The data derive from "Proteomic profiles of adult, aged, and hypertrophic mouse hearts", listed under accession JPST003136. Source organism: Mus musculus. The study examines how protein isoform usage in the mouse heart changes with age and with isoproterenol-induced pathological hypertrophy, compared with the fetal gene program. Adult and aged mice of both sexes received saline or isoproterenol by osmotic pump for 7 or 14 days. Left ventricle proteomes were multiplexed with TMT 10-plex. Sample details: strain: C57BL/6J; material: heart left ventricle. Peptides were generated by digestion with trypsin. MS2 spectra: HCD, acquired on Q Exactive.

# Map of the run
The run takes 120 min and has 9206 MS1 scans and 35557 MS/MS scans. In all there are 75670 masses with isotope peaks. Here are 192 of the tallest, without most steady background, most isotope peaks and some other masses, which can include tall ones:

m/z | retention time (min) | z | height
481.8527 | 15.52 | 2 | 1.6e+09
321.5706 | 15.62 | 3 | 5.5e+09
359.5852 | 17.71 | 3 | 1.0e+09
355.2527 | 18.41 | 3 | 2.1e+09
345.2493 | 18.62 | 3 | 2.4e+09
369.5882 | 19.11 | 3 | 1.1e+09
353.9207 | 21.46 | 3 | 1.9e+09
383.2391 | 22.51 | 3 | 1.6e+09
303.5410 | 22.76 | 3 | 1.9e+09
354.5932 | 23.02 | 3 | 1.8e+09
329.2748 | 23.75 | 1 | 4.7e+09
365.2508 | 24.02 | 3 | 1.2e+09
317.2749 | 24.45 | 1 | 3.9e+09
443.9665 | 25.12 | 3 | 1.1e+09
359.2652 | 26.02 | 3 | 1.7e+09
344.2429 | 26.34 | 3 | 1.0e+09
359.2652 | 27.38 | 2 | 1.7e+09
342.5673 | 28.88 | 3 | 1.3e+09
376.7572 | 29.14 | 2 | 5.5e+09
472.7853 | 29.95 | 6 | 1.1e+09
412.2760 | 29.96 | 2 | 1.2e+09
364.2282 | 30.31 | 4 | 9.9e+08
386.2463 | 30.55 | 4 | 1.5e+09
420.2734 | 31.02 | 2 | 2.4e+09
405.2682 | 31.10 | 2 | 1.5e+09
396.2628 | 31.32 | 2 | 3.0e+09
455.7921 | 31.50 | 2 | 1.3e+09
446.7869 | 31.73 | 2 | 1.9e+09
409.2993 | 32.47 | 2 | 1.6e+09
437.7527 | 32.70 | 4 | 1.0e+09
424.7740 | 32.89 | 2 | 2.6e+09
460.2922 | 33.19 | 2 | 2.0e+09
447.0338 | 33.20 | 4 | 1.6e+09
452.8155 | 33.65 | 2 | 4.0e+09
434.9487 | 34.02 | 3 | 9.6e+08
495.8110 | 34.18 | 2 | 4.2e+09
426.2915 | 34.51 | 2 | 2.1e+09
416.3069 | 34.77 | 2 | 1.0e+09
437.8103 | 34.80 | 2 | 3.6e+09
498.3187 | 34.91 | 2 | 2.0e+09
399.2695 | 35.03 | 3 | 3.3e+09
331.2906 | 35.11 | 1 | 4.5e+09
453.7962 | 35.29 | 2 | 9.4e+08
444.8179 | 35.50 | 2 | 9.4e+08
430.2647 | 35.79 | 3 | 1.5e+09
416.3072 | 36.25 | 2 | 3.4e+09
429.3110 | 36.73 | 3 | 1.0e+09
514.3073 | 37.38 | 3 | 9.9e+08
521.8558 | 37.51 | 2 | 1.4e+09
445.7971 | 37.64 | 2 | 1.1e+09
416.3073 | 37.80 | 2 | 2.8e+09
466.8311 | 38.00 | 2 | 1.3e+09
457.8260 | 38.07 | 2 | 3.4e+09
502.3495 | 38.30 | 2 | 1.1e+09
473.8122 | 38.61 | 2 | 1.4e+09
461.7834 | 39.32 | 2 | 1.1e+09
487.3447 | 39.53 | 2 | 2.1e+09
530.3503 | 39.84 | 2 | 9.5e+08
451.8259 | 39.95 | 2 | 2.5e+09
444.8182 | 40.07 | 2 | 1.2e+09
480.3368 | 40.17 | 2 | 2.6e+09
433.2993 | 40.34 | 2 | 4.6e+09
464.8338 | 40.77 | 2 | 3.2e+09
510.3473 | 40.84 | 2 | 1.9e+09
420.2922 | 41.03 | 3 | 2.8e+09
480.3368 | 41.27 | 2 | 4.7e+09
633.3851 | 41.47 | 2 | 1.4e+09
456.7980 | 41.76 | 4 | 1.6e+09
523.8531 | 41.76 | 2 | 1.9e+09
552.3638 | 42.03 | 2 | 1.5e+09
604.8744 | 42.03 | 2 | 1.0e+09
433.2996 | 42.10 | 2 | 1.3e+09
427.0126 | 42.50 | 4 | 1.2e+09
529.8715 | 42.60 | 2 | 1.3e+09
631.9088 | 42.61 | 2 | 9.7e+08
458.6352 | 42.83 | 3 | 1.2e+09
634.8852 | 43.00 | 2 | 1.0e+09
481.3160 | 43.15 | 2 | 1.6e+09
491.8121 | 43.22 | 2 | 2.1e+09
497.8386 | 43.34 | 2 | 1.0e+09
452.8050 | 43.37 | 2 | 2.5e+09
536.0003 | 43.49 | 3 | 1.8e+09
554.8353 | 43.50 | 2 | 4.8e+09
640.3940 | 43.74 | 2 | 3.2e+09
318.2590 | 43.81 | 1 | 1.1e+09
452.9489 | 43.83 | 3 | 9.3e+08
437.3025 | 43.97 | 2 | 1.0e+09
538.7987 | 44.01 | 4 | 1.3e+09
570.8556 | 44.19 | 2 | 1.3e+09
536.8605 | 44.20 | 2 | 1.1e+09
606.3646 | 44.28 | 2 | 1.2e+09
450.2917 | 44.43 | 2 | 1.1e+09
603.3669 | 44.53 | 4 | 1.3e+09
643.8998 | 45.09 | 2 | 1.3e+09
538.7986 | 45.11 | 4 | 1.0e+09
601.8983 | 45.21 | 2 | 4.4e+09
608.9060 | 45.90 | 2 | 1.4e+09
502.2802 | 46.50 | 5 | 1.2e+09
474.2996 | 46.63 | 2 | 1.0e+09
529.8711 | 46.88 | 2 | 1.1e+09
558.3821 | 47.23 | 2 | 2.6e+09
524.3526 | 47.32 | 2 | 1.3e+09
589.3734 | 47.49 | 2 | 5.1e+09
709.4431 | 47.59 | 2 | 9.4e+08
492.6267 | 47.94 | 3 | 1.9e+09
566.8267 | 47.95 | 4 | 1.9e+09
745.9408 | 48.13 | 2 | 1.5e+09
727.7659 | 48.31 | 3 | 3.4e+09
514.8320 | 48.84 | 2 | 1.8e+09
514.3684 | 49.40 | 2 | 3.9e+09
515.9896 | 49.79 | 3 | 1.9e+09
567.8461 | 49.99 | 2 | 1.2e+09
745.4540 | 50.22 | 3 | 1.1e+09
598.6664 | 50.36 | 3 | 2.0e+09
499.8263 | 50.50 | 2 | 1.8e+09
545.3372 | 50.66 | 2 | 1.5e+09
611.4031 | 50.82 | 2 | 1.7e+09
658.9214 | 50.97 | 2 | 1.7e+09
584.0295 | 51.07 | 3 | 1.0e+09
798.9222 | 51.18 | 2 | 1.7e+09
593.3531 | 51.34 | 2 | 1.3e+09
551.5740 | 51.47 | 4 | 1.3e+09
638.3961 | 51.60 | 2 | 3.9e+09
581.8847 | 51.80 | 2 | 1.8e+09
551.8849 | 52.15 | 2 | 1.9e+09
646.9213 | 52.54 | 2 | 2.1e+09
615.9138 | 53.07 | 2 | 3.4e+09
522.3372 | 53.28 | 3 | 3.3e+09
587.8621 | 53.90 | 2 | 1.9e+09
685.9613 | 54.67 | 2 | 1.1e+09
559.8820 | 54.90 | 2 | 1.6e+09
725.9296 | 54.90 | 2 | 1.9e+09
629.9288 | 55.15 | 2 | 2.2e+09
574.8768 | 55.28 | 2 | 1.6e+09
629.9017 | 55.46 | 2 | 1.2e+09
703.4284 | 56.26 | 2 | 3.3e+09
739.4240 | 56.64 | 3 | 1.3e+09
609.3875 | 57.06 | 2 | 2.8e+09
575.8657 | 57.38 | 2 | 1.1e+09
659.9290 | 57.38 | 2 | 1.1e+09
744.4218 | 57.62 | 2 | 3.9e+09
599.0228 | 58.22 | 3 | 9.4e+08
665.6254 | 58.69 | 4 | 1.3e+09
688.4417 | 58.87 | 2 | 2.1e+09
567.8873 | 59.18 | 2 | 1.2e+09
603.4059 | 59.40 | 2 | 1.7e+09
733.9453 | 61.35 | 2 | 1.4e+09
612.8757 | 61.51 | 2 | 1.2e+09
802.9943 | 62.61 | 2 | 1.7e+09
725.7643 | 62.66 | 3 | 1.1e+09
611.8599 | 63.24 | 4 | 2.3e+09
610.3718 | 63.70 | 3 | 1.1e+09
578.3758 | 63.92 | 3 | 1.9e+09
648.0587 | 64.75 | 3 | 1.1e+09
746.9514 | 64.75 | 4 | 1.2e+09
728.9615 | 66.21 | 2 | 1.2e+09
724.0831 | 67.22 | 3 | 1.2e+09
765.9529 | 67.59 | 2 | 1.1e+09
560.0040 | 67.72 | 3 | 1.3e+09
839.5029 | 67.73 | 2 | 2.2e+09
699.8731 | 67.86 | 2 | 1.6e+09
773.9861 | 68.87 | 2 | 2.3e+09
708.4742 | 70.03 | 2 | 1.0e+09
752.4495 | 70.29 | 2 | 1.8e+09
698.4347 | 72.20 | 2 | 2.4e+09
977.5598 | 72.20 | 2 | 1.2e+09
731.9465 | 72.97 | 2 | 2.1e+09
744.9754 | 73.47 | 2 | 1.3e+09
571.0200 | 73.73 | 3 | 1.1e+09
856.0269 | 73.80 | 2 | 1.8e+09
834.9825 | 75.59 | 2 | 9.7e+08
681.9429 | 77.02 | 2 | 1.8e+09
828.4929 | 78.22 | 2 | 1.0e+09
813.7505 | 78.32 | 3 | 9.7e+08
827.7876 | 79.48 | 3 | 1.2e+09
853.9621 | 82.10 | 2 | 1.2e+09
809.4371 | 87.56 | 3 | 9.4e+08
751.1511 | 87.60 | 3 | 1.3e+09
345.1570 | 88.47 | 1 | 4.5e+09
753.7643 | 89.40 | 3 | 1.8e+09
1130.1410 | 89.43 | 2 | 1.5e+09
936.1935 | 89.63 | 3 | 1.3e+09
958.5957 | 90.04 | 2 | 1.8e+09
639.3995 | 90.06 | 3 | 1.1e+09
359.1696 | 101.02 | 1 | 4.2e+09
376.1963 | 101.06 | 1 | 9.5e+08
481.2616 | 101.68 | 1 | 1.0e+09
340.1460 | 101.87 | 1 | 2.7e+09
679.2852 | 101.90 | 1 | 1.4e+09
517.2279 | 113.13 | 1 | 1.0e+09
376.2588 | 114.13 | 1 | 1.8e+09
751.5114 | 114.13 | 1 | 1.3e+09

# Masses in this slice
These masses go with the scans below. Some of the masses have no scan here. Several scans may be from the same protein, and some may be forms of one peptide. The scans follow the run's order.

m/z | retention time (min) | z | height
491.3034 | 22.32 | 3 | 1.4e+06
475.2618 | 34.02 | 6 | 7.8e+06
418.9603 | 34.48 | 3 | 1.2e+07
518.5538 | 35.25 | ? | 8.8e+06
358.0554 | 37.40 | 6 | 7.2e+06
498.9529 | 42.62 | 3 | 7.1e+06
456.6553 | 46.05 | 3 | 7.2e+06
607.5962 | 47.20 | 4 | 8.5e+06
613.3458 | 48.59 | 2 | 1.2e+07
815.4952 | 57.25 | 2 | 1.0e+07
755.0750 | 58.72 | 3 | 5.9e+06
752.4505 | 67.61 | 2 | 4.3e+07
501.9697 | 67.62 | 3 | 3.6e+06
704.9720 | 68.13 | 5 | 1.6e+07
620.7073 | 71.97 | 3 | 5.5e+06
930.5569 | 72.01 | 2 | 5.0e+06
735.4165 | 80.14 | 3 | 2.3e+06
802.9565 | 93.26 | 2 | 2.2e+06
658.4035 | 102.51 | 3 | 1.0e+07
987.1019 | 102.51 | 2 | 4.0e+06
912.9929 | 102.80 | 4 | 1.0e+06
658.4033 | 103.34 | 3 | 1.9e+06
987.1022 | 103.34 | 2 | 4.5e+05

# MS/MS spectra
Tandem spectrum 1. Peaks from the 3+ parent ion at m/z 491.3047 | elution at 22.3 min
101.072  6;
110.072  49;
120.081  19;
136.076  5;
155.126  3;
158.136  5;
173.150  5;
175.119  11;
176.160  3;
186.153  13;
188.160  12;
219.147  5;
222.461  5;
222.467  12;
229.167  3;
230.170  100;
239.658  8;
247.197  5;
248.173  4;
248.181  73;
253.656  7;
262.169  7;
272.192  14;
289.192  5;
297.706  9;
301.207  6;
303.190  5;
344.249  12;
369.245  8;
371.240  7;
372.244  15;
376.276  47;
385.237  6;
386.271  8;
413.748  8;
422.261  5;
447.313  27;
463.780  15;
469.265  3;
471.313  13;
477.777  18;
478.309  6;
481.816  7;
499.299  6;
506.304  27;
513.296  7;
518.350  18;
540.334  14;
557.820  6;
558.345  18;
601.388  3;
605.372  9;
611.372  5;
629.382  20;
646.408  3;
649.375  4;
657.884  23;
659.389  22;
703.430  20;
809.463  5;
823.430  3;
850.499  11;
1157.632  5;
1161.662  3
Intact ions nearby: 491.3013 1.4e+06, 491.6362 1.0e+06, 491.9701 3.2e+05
Candidate: [+229.1629]-RHVFGQAAK[+229.1629]
Probability correct: 0.99
Explained peaks: imm Q at 101.072, imm H at 110.072, imm F at 120.081, cleaved tag at 230.170, b2-17(2+) at 253.656, b2(2+) at 262.169, b3-17(2+) at 303.190, y1 at 376.276, b4(2+) at 385.237, b1 at 386.271, b5(2+) at 413.748, y2 at 447.313, b6-17(2+) at 469.265, b6(2+) at 477.777, b2-17 at 506.304, b7(2+) at 513.296, y3 at 518.350, b3-17 at 605.372, y4-17 at 629.382, y4 at 646.408, y5 at 703.430, b5-17 at 809.463, y6 at 850.499

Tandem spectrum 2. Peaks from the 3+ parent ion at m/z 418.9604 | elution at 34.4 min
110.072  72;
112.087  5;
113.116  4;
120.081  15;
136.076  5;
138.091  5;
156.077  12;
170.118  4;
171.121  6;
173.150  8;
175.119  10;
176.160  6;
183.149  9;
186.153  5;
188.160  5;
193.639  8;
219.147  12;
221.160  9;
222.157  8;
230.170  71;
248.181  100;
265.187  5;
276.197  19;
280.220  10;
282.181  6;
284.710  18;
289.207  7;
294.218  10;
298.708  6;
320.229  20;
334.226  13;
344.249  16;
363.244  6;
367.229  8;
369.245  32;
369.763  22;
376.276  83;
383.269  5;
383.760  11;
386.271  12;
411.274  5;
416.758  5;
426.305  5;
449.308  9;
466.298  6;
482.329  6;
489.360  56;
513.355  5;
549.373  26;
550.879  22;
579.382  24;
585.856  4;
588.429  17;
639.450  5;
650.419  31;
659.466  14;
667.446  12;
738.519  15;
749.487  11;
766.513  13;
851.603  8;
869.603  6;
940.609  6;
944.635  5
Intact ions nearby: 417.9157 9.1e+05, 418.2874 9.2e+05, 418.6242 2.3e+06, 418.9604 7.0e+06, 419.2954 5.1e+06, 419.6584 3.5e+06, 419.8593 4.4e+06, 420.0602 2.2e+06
Candidate: [+229.1629]-RPIAVIK[+229.1629]
Probability correct: 0.98
Explained peaks: imm R-17 at 112.087, b1(2+) at 193.639, cleaved tag at 230.170, internal PIA at 282.181, b3(2+) at 298.708, b4(2+) at 334.226, y1 at 376.276, b5(2+) at 383.760, b1 at 386.271, b2-17 at 466.298, y2 at 489.360, b3-17 at 579.382, y3 at 588.429, a4 at 639.450, b4-17 at 650.419, y4 at 659.466, b4 at 667.446, a5 at 738.519, b5-17 at 749.487, b5 at 766.513, y6 at 869.603

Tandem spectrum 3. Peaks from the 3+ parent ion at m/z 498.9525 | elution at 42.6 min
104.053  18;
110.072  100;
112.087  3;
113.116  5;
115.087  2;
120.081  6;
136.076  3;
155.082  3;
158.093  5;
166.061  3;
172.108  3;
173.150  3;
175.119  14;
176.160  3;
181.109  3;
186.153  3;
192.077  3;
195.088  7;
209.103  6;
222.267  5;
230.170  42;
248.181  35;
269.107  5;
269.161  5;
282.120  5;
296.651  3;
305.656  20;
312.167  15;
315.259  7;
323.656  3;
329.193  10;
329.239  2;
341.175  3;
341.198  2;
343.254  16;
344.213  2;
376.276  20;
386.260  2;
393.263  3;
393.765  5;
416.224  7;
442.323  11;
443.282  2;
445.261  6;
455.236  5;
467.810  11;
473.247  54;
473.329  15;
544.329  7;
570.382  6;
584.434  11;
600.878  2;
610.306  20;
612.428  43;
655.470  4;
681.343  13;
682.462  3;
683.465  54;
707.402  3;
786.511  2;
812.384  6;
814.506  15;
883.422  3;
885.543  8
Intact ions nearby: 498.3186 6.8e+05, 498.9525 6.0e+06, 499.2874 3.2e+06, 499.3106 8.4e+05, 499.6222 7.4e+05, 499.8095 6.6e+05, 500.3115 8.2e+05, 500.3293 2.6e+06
Candidate: [+229.1629]-LVGLAMAHGSPGR
Probability correct: 0.99
Explained peaks: imm M at 104.053, imm H at 110.072, imm R-17 at 112.087, internal PG at 155.082, y1-17 at 158.093, y1 at 175.119, internal AH-28 at 181.109, internal HG at 195.088, internal AH at 209.103, cleaved tag at 230.170, internal HGS at 282.120, y6-18(2+) at 296.651, y6(2+) at 305.656, y3-17 at 312.167, a1 at 315.259, y3 at 329.193, y7(2+) at 341.175, b1 at 343.254, y4 at 416.224, b2 at 442.323, y5-18 at 455.236, y5 at 473.247, a4 at 584.434, y6 at 610.306, b4 at 612.428, a5 at 655.470, y7 at 681.343, b5 at 683.465, a6 at 786.511, y8 at 812.384, b6 at 814.506, y9 at 883.422, b7 at 885.543

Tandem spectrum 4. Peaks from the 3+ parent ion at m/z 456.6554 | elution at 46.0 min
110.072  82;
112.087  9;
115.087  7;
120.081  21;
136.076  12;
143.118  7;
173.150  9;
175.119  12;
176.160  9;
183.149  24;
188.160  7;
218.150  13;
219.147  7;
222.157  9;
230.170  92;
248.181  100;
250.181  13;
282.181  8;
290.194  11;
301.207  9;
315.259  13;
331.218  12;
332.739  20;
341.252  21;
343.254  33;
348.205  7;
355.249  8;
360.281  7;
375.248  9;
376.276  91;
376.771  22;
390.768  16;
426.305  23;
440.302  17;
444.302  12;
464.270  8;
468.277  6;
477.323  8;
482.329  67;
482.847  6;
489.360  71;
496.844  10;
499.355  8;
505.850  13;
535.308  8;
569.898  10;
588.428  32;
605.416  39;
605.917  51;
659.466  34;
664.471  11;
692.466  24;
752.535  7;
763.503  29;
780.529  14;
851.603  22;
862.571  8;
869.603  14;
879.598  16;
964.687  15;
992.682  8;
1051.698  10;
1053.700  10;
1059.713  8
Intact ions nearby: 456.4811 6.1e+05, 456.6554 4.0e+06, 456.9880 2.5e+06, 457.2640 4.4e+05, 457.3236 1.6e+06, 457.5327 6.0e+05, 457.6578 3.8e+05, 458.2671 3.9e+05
Compared with scan 2, the neutral mass is about 113.09 Da heavier. The peaks in common include scan 2's y1, y2, y3, y4 and y6. Shifted by that mass, divided by the ion's charge: scan 2's b1 to 499.355 (b2 here), b1(2+) to 250.181 (b2(2+) here), b3(2+) to 355.249 (b4(2+) here), b4 to 780.529 (b5 here), b4(2+) to 390.768 (b5(2+) here).
Candidate: [+229.1629]-LRPIAVIK[+229.1629]
Probability correct: 0.99
Explained peaks: imm R-17 at 112.087, cleaved tag at 230.170, b2(2+) at 250.181, internal PIA at 282.181, b3-17(2+) at 290.194, a1 at 315.259, b1 at 343.254, b4(2+) at 355.249, y1 at 376.276, b5(2+) at 390.768, b6(2+) at 440.302, b2-17 at 482.329, y2 at 489.360, b7(2+) at 496.844, b2 at 499.355, y3 at 588.428, y4 at 659.466, b4-17 at 692.466, a5 at 752.535, b5-17 at 763.503, b5 at 780.529, a6 at 851.603, b6-17 at 862.571, y6 at 869.603, b6 at 879.598, a7 at 964.687, b7 at 992.682

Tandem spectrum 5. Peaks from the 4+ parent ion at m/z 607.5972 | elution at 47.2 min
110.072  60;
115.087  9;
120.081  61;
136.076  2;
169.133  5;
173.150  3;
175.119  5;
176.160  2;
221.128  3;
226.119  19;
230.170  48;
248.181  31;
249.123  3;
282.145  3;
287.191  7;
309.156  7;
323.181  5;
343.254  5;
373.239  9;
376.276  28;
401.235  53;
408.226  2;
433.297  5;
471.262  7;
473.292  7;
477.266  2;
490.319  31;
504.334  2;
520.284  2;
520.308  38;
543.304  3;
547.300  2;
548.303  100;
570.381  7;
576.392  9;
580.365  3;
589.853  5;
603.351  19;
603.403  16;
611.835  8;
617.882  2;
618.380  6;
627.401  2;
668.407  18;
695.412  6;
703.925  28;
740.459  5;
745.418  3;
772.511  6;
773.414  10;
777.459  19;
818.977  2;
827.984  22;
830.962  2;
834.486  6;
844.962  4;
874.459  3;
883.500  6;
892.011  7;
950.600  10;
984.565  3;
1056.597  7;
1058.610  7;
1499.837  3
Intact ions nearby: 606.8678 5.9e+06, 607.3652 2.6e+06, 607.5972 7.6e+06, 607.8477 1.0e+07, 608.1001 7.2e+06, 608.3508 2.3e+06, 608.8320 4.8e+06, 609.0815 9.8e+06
Candidate: [+229.1629]-GNFPQTFATQRPLHINK[+229.1629]
Probability correct: 0.99
Explained peaks: imm H at 110.072, imm F at 120.081, internal TF-28 at 221.128, internal PQ at 226.119, cleaved tag at 230.170, internal TF at 249.123, b1 at 287.191, a2 at 373.239, y1 at 376.276, b2 at 401.235, y2-17 at 473.292, y2 at 490.319, a3 at 520.308, b3 at 548.303, y3 at 603.403, y8(2+) at 617.882, y9(2+) at 668.407, y10-17(2+) at 695.412, y10(2+) at 703.925, y4 at 740.459, a5 at 745.418, b5 at 773.414, y11(2+) at 777.459, y12-18(2+) at 818.977, y12(2+) at 827.984, b6 at 874.459, y13-17(2+) at 883.500, y13(2+) at 892.011, y6 at 950.600

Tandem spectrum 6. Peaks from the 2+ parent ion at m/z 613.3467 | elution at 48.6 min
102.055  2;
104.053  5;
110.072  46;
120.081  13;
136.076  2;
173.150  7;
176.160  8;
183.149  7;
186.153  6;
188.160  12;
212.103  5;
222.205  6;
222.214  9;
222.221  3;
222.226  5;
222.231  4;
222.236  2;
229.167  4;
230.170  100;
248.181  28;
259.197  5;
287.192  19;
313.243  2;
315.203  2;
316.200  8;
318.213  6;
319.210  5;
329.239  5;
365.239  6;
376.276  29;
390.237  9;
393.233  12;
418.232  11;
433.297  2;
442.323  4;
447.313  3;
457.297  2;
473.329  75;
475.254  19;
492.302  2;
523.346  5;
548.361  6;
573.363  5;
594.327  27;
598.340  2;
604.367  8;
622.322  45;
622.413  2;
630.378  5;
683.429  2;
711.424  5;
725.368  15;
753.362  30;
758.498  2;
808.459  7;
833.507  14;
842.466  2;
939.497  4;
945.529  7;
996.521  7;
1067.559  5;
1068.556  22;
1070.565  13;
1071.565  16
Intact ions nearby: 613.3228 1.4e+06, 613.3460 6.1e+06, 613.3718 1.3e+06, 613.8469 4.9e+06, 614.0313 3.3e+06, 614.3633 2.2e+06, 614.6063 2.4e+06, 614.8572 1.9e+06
Candidate: [+229.1629]-GMGFMPK[+229.1629]
Probability correct: 0.99
Explained peaks: imm M at 104.053, imm F at 120.081, cleaved tag at 230.170, a1 at 259.197, b1 at 287.192, y1 at 376.276, a2 at 390.237, b2 at 418.232, y2 at 473.329, b3 at 475.254, a4 at 594.327, y3 at 604.367, b4 at 622.322, a5 at 725.368, b5 at 753.362, y5 at 808.459, y6 at 939.497
Apparently also in the isolation window: [+229.1629]-VIMVTGDHPITAK[+229.1629], 3+, precursor 614.03. Ions: b2 at 442.323, y2 at 447.313, y3 at 548.361, b3 at 573.363, y5 at 758.498, b7 at 945.529

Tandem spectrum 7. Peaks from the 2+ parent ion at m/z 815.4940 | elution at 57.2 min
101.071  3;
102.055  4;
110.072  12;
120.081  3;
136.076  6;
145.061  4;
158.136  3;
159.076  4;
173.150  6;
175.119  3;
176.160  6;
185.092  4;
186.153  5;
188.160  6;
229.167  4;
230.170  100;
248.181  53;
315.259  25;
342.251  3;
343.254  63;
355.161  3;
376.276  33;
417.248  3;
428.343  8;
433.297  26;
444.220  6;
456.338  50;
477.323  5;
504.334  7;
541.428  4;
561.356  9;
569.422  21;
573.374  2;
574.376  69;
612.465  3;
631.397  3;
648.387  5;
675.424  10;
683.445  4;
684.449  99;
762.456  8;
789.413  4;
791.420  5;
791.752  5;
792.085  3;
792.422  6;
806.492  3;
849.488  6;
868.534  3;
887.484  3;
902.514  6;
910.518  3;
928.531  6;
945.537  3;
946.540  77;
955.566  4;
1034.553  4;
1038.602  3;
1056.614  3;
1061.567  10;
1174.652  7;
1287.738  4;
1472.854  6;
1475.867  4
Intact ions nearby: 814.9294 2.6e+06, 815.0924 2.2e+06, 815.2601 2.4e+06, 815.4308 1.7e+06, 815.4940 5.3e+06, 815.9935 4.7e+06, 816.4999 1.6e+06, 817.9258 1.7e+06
Candidate: [+229.1629]-LLLDPSSTPTK[+229.1629]
Probability correct: 0.99
Explained peaks: internal PS at 185.092, cleaved tag at 230.170, a1 at 315.259, b1 at 343.254, y1 at 376.276, a2 at 428.343, b2 at 456.338, y2 at 477.323, a3 at 541.428, b3 at 569.422, y3 at 574.376, y4 at 675.424, b4 at 684.449, y5 at 762.456, parent-18(2+) at 806.492, y6 at 849.488, b6 at 868.534, y7-18 at 928.531, y7 at 946.540, b7 at 955.566, b8-18 at 1038.602, b8 at 1056.614, y8 at 1061.567, y9 at 1174.652, y10 at 1287.738

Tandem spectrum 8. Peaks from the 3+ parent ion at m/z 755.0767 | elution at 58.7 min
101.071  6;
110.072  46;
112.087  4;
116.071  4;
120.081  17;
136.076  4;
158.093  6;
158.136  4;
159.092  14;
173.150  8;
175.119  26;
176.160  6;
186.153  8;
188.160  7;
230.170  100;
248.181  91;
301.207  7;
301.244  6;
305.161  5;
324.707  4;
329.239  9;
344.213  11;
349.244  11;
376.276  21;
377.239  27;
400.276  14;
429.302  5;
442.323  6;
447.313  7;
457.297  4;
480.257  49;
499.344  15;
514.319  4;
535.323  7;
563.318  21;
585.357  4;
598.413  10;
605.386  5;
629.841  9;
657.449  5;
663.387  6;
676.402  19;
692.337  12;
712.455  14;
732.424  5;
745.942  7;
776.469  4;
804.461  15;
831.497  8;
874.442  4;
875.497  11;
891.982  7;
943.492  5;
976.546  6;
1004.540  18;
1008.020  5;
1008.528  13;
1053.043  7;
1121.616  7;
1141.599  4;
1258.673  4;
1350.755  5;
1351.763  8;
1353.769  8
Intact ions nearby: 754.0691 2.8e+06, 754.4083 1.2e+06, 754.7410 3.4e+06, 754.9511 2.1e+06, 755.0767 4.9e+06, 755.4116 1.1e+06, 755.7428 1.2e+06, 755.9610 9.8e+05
Candidate: unidentified

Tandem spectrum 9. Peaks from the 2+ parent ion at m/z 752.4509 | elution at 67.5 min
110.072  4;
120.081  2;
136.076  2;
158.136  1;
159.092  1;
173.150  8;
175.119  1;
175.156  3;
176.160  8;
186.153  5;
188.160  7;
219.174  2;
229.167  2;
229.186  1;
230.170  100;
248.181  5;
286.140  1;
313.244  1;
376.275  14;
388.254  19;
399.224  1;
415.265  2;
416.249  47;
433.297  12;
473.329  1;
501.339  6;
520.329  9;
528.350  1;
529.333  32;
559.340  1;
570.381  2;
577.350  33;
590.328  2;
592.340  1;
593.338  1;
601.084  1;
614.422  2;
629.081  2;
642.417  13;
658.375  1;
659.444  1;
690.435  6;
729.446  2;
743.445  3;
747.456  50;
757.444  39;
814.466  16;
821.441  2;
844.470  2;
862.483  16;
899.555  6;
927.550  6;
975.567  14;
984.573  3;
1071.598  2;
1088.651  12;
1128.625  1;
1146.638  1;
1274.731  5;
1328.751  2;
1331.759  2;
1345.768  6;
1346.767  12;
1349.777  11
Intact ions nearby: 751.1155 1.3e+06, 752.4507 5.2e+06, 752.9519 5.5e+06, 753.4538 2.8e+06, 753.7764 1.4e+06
Candidate: [+229.1629]-WLLDGIGSGK[+229.1629]
Probability correct: 0.99
Explained peaks: imm W at 159.092, cleaved tag at 230.170, internal LDG at 286.140, y1 at 376.275, a1 at 388.254, internal LLDG at 399.224, b1 at 416.249, y2 at 433.297, a2 at 501.339, y3 at 520.329, b2 at 529.333, y4-18 at 559.340, y4 at 577.350, a3 at 614.422, b3 at 642.417, y5 at 690.435, y6-18 at 729.446, parent-18(2+) at 743.445, y6 at 747.456, b4 at 757.444, b5 at 814.466, y7-18 at 844.470, y7 at 862.483, a6 at 899.555, b6 at 927.550, y8 at 975.567, b7 at 984.573, b8 at 1071.598, y9 at 1088.651, b9 at 1128.625

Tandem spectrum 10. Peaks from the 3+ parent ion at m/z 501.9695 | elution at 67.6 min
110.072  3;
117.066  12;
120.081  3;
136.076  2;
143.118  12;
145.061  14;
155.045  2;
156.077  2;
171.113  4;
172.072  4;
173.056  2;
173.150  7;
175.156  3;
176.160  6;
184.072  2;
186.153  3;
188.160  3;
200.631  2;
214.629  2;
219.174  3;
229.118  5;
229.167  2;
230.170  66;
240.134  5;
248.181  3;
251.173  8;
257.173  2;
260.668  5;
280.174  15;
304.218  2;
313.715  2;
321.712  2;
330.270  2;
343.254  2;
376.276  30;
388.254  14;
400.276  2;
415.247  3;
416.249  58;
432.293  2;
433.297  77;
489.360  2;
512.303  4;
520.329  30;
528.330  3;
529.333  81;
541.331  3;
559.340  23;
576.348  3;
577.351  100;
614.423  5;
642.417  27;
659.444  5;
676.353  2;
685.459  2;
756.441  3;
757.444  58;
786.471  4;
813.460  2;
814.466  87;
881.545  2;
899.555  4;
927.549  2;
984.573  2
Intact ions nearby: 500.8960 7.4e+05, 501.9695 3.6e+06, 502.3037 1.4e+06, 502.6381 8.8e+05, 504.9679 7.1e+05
Same neutral mass as scan 9, at another charge and at about the same time. Recurring here: scan 9's b4, b5, b6, b7, y1, y2, y3 and y4.
Candidate: [+229.1629]-WLLDGIGSGK[+229.1629]
Probability correct: 0.99
Explained peaks: internal GS-28 at 117.066, internal GI-28 at 143.118, internal GS at 145.061, internal GI at 171.113, internal DG at 173.056, internal LD at 229.118, cleaved tag at 230.170, y3(2+) at 260.668, y4-18(2+) at 280.174, y1 at 376.276, a1 at 388.254, b1 at 416.249, y2 at 433.297, y3 at 520.329, b2 at 529.333, y4-18 at 559.340, y4 at 577.351, a3 at 614.423, b3 at 642.417, b4 at 757.444, a5 at 786.471, b5 at 814.466, a6 at 899.555, b6 at 927.549, b7 at 984.573

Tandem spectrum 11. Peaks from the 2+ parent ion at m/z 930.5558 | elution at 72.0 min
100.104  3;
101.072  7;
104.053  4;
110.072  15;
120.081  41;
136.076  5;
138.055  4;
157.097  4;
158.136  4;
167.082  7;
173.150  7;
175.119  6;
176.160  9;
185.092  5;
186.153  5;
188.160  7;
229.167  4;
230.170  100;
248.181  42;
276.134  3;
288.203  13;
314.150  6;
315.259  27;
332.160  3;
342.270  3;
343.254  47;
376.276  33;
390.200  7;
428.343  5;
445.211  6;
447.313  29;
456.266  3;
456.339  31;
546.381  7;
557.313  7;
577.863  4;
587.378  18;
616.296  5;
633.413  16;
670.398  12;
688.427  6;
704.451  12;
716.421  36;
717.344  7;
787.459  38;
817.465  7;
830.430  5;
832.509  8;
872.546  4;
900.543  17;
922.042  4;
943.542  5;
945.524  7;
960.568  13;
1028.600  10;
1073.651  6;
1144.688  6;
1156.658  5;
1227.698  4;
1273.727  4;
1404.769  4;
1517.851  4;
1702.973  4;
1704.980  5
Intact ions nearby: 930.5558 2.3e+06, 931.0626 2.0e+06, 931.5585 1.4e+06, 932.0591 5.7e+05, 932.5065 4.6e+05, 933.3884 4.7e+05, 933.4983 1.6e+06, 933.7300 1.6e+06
Candidate: [+229.1629]-IIMEAIQQASVAK[+229.1629]
Probability correct: 0.99
Explained peaks: imm Q at 101.072, imm M at 104.053, cleaved tag at 230.170, a1 at 315.259, b1 at 343.254, y1 at 376.276, a2 at 428.343, internal IMEA at 445.211, y2 at 447.313, b2 at 456.339, y3 at 546.381, b3 at 587.378, y4 at 633.413, a4 at 688.427, y5 at 704.451, b4 at 716.421, b5 at 787.459, y6 at 832.509, a6 at 872.546, b6 at 900.543, parent-17(2+) at 922.042, y7-17 at 943.542, y7 at 960.568, b7 at 1028.600, y8 at 1073.651, y9 at 1144.688, b8 at 1156.658, b9 at 1227.698, y10 at 1273.727, y11 at 1404.769, y12 at 1517.851

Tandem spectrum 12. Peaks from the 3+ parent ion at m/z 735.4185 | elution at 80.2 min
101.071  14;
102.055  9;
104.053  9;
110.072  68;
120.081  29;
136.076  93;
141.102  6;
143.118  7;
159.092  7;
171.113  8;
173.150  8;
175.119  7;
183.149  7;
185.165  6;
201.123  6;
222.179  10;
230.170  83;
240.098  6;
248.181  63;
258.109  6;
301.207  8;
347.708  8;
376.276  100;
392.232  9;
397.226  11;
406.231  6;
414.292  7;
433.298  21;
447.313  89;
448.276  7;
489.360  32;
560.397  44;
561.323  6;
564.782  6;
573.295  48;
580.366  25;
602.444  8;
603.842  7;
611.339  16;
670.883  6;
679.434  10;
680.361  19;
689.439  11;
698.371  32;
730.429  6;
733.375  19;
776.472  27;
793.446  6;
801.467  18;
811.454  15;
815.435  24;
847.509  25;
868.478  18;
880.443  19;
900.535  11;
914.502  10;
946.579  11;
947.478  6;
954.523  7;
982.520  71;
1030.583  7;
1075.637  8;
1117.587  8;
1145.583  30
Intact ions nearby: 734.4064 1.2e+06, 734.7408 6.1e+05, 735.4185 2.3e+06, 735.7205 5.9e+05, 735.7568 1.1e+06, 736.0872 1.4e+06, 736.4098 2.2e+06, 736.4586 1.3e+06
Candidate: [+229.1629]-AFYSLGNYLVASEIAK[+229.1629]
Probability correct: 0.99
Explained peaks: imm E at 102.055, imm F at 120.081, imm Y at 136.076, internal LG-28 at 143.118, internal LG at 171.113, internal SL at 201.123, cleaved tag at 230.170, b1 at 301.207, y1 at 376.276, y2 at 447.313, b2 at 448.276, y3 at 560.397, b3 at 611.339, b4-18 at 680.361, y4 at 689.439, b4 at 698.371, y5 at 776.472, b5-18 at 793.446, b5 at 811.454, y6 at 847.509, b6 at 868.478, y7 at 946.579, a7 at 954.523, b7 at 982.520, a8 at 1117.587, b8 at 1145.583

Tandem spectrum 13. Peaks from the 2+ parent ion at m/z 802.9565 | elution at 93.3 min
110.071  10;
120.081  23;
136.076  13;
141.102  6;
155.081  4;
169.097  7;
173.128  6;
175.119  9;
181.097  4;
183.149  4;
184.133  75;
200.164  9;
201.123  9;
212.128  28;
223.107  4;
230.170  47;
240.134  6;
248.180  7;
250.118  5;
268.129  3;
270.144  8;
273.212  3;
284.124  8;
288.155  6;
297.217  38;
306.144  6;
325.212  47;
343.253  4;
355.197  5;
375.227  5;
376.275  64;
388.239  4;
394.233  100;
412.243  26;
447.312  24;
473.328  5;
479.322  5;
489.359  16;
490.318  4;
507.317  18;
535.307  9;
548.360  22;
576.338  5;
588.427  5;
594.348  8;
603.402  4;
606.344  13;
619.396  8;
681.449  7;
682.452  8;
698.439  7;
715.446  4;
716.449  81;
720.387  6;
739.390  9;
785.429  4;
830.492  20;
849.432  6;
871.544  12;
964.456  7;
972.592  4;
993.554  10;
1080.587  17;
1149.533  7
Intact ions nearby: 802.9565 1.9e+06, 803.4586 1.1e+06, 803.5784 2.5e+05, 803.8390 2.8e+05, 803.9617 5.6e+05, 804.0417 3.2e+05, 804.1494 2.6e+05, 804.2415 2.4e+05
Candidate: [+229.1629]-IFDDEPTIIRR isolated at M+1
Probability correct: 0.30
Could also be: [+229.1629]-LRRATSEGESLR isolated at M+1 [0.10]
The fragments do not clearly separate these candidates.
Explained peaks (first sequence): imm F at 120.081, y1 at 175.119, cleaved tag at 230.170, b1 at 343.253, b2 at 490.318, b4 at 720.387, b5 at 849.432

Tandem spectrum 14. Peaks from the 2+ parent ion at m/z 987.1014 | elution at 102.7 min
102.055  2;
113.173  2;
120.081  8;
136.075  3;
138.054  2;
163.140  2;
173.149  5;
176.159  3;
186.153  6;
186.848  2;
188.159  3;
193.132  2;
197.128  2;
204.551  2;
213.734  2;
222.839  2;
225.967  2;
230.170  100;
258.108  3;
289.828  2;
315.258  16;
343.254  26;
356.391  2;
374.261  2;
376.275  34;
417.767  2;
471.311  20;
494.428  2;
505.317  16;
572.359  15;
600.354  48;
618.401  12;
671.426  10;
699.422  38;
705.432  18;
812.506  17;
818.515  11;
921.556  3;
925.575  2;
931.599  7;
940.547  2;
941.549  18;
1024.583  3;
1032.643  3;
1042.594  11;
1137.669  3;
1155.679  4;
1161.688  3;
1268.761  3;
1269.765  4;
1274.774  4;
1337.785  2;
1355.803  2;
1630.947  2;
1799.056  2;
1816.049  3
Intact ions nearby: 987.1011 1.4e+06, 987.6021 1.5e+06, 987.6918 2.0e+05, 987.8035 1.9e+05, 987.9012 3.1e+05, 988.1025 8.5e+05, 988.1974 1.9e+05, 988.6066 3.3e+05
Candidate: [+229.1629]-LQEVIETLLSLEK[+229.1629]
Probability correct: 0.99
Explained peaks: imm E at 102.055, cleaved tag at 230.170, internal QE at 258.108, a1 at 315.258, b1 at 343.254, y1 at 376.275, b2 at 471.311, y2 at 505.317, a3 at 572.359, b3 at 600.354, y3 at 618.401, a4 at 671.426, b4 at 699.422, y4 at 705.432, b5 at 812.506, y5 at 818.515, y6 at 931.599, b6 at 941.549, b7-18 at 1024.583, y7 at 1032.643, b7 at 1042.594, b8-18 at 1137.669, b8 at 1155.679, y8 at 1161.688, b9 at 1268.761, b9 M+1 at 1269.765, y9 at 1274.774, b10-18 at 1337.785, b10 at 1355.803, y12 at 1630.947

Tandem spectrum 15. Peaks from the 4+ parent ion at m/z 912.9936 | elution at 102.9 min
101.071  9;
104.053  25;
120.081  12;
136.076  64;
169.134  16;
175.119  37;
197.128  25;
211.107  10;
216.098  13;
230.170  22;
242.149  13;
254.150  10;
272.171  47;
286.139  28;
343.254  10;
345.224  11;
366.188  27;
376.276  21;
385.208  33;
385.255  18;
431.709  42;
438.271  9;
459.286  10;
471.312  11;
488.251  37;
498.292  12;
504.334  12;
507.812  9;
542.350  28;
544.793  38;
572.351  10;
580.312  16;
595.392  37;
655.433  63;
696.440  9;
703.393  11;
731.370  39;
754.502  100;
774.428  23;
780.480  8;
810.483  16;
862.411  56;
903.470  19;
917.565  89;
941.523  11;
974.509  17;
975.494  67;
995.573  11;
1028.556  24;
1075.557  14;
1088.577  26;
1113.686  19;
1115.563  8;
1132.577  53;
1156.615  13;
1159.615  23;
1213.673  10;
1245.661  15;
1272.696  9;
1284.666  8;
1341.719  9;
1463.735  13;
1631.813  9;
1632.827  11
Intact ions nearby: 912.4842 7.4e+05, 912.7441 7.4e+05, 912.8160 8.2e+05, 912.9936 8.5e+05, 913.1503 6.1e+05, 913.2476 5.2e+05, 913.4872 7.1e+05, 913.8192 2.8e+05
Candidate: [+229.1629]-LQALVYPVLQALDFNTPSYQQSMNTPILPR isolated at M+2
Probability correct: 0.75
Could also be: [+229.1629]-LQALVYPVLQALDFN[+0.9840]TPSYQQSMNTPILPR isolated at M+1 [0.20]
Deamidation and a 13C precursor both add about 1 Da.
Explained peaks (first sequence): imm Q at 101.071, imm M at 104.053, imm F at 120.081, imm Y at 136.076, internal PV-28 at 169.134, y1 at 175.119, internal PV at 197.128, internal NT at 216.098, cleaved tag at 230.170, internal LQ at 242.149, y2 at 272.171, internal TPS at 286.139, b1 at 343.254, y3 at 385.255, internal PVLQ at 438.271, b2 at 471.312, b3 at 542.350, y5 at 595.392, b4 at 655.433, y6 at 696.440, b5 at 754.502, y7 at 810.483, b6 at 917.565, y8 at 941.523, y9 at 1028.556, b8 at 1113.686, y10 at 1156.615, y11 at 1284.666, y14 at 1631.813, y14 M+1 at 1632.827

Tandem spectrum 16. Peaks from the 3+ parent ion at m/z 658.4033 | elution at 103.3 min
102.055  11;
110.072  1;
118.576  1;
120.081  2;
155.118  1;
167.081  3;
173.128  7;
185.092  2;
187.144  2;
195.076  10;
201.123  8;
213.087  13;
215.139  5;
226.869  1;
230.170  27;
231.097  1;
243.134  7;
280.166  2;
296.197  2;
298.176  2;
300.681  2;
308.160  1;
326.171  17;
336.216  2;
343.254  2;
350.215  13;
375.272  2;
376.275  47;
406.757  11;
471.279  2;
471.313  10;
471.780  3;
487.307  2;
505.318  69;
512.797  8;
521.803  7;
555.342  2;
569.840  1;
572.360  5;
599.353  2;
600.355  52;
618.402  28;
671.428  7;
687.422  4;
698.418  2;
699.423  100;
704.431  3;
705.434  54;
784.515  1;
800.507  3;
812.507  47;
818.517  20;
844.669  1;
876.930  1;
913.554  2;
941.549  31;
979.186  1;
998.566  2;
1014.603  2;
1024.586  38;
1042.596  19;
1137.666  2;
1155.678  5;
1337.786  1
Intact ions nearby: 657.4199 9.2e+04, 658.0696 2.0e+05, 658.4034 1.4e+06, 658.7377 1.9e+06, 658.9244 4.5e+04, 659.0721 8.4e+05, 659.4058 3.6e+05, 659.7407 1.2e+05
The same neutral mass as scan 14, at another charge. Shared peaks include scan 14's b6, b7, b8, y1, y2, y3, y4 and y5.
Candidate: [+229.1629]-LQEVIETLLSLEK[+229.1629]
Probability correct: 0.99
Explained peaks: imm E at 102.055, internal LS-28 at 173.128, internal TL-28 at 187.144, internal LS at 201.123, internal ET-18 at 213.087, internal TL at 215.139, cleaved tag at 230.170, internal ET at 231.097, internal IE at 243.134, b1 at 343.254, y1 at 376.275, b2 at 471.313, y2-18 at 487.307, y2 at 505.318, a3 at 572.360, b3 at 600.355, y3 at 618.402, a4 at 671.428, y10(2+) at 687.422, b4 at 699.423, y4 at 705.434, a5 at 784.515, y5-18 at 800.507, b5 at 812.507, y5 at 818.517, a6 at 913.554, b6 at 941.549, a7 at 1014.603, b7-18 at 1024.586, b7 at 1042.596, b8-18 at 1137.666, b8 at 1155.678, b10-18 at 1337.786

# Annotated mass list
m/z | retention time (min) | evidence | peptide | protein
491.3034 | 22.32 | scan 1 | [+229.1629]-RHVFGQAAK[+229.1629] | Coro6
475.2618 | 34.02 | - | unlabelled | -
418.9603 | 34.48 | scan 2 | [+229.1629]-RPIAVIK[+229.1629] | Rtcb
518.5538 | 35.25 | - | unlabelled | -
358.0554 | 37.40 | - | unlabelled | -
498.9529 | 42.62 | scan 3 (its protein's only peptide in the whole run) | [+229.1629]-LVGLAMAHGSPGR | Rdh13 (rests on one peptide)
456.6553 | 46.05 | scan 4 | [+229.1629]-LRPIAVIK[+229.1629] | Rtcb
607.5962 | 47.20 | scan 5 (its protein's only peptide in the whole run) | [+229.1629]-GNFPQTFATQRPLHINK[+229.1629] | Cacna1c (rests on one peptide)
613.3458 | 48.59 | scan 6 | [+229.1629]-GMGFMPK[+229.1629] | Coro6
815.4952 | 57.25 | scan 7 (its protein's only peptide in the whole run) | [+229.1629]-LLLDPSSTPTK[+229.1629] | Lamtor1 (rests on one peptide)
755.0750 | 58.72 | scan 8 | unlabelled | -
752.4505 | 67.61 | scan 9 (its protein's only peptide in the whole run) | [+229.1629]-WLLDGIGSGK[+229.1629] | Palmd (rests on one peptide)
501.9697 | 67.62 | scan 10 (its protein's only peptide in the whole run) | [+229.1629]-WLLDGIGSGK[+229.1629] | Palmd (rests on one peptide)
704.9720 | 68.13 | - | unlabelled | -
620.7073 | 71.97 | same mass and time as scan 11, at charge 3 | [+229.1629]-IIMEAIQQASVAK[+229.1629] | Pnpt1
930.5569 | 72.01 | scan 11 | [+229.1629]-IIMEAIQQASVAK[+229.1629] | Pnpt1
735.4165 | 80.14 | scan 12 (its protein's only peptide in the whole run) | [+229.1629]-AFYSLGNYLVASEIAK[+229.1629] | Cmpk2 (rests on one peptide)
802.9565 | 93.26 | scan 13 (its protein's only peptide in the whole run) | [+229.1629]-IFDDEPTIIRR isolated at M+1 (only a guess) | Cmpk2, if the peptide is right (rests on one peptide)
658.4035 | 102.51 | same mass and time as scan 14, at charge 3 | [+229.1629]-LQEVIETLLSLEK[+229.1629] | Psmd12
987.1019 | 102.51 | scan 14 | [+229.1629]-LQEVIETLLSLEK[+229.1629] | Psmd12
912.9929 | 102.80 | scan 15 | [+229.1629]-LQALVYPVLQALDFNTPSYQQSMNTPILPR isolated at M+2 (uncertain) | Nceh1
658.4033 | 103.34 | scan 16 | [+229.1629]-LQEVIETLLSLEK[+229.1629] | Psmd12
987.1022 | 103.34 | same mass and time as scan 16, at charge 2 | [+229.1629]-LQEVIETLLSLEK[+229.1629] | Psmd12

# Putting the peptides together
- Scans 1 and 6: 2 peptides of Coronin-6 (Coro6, Q920M5). These scans cover residues 12-20 and 317-323 of its 471 residues.
- Scans 2 and 4: 2 peptides of RNA-splicing ligase RtcB homolog (Rtcb, Q99LF4). These scans cover residues 497-504 of its 505 residues.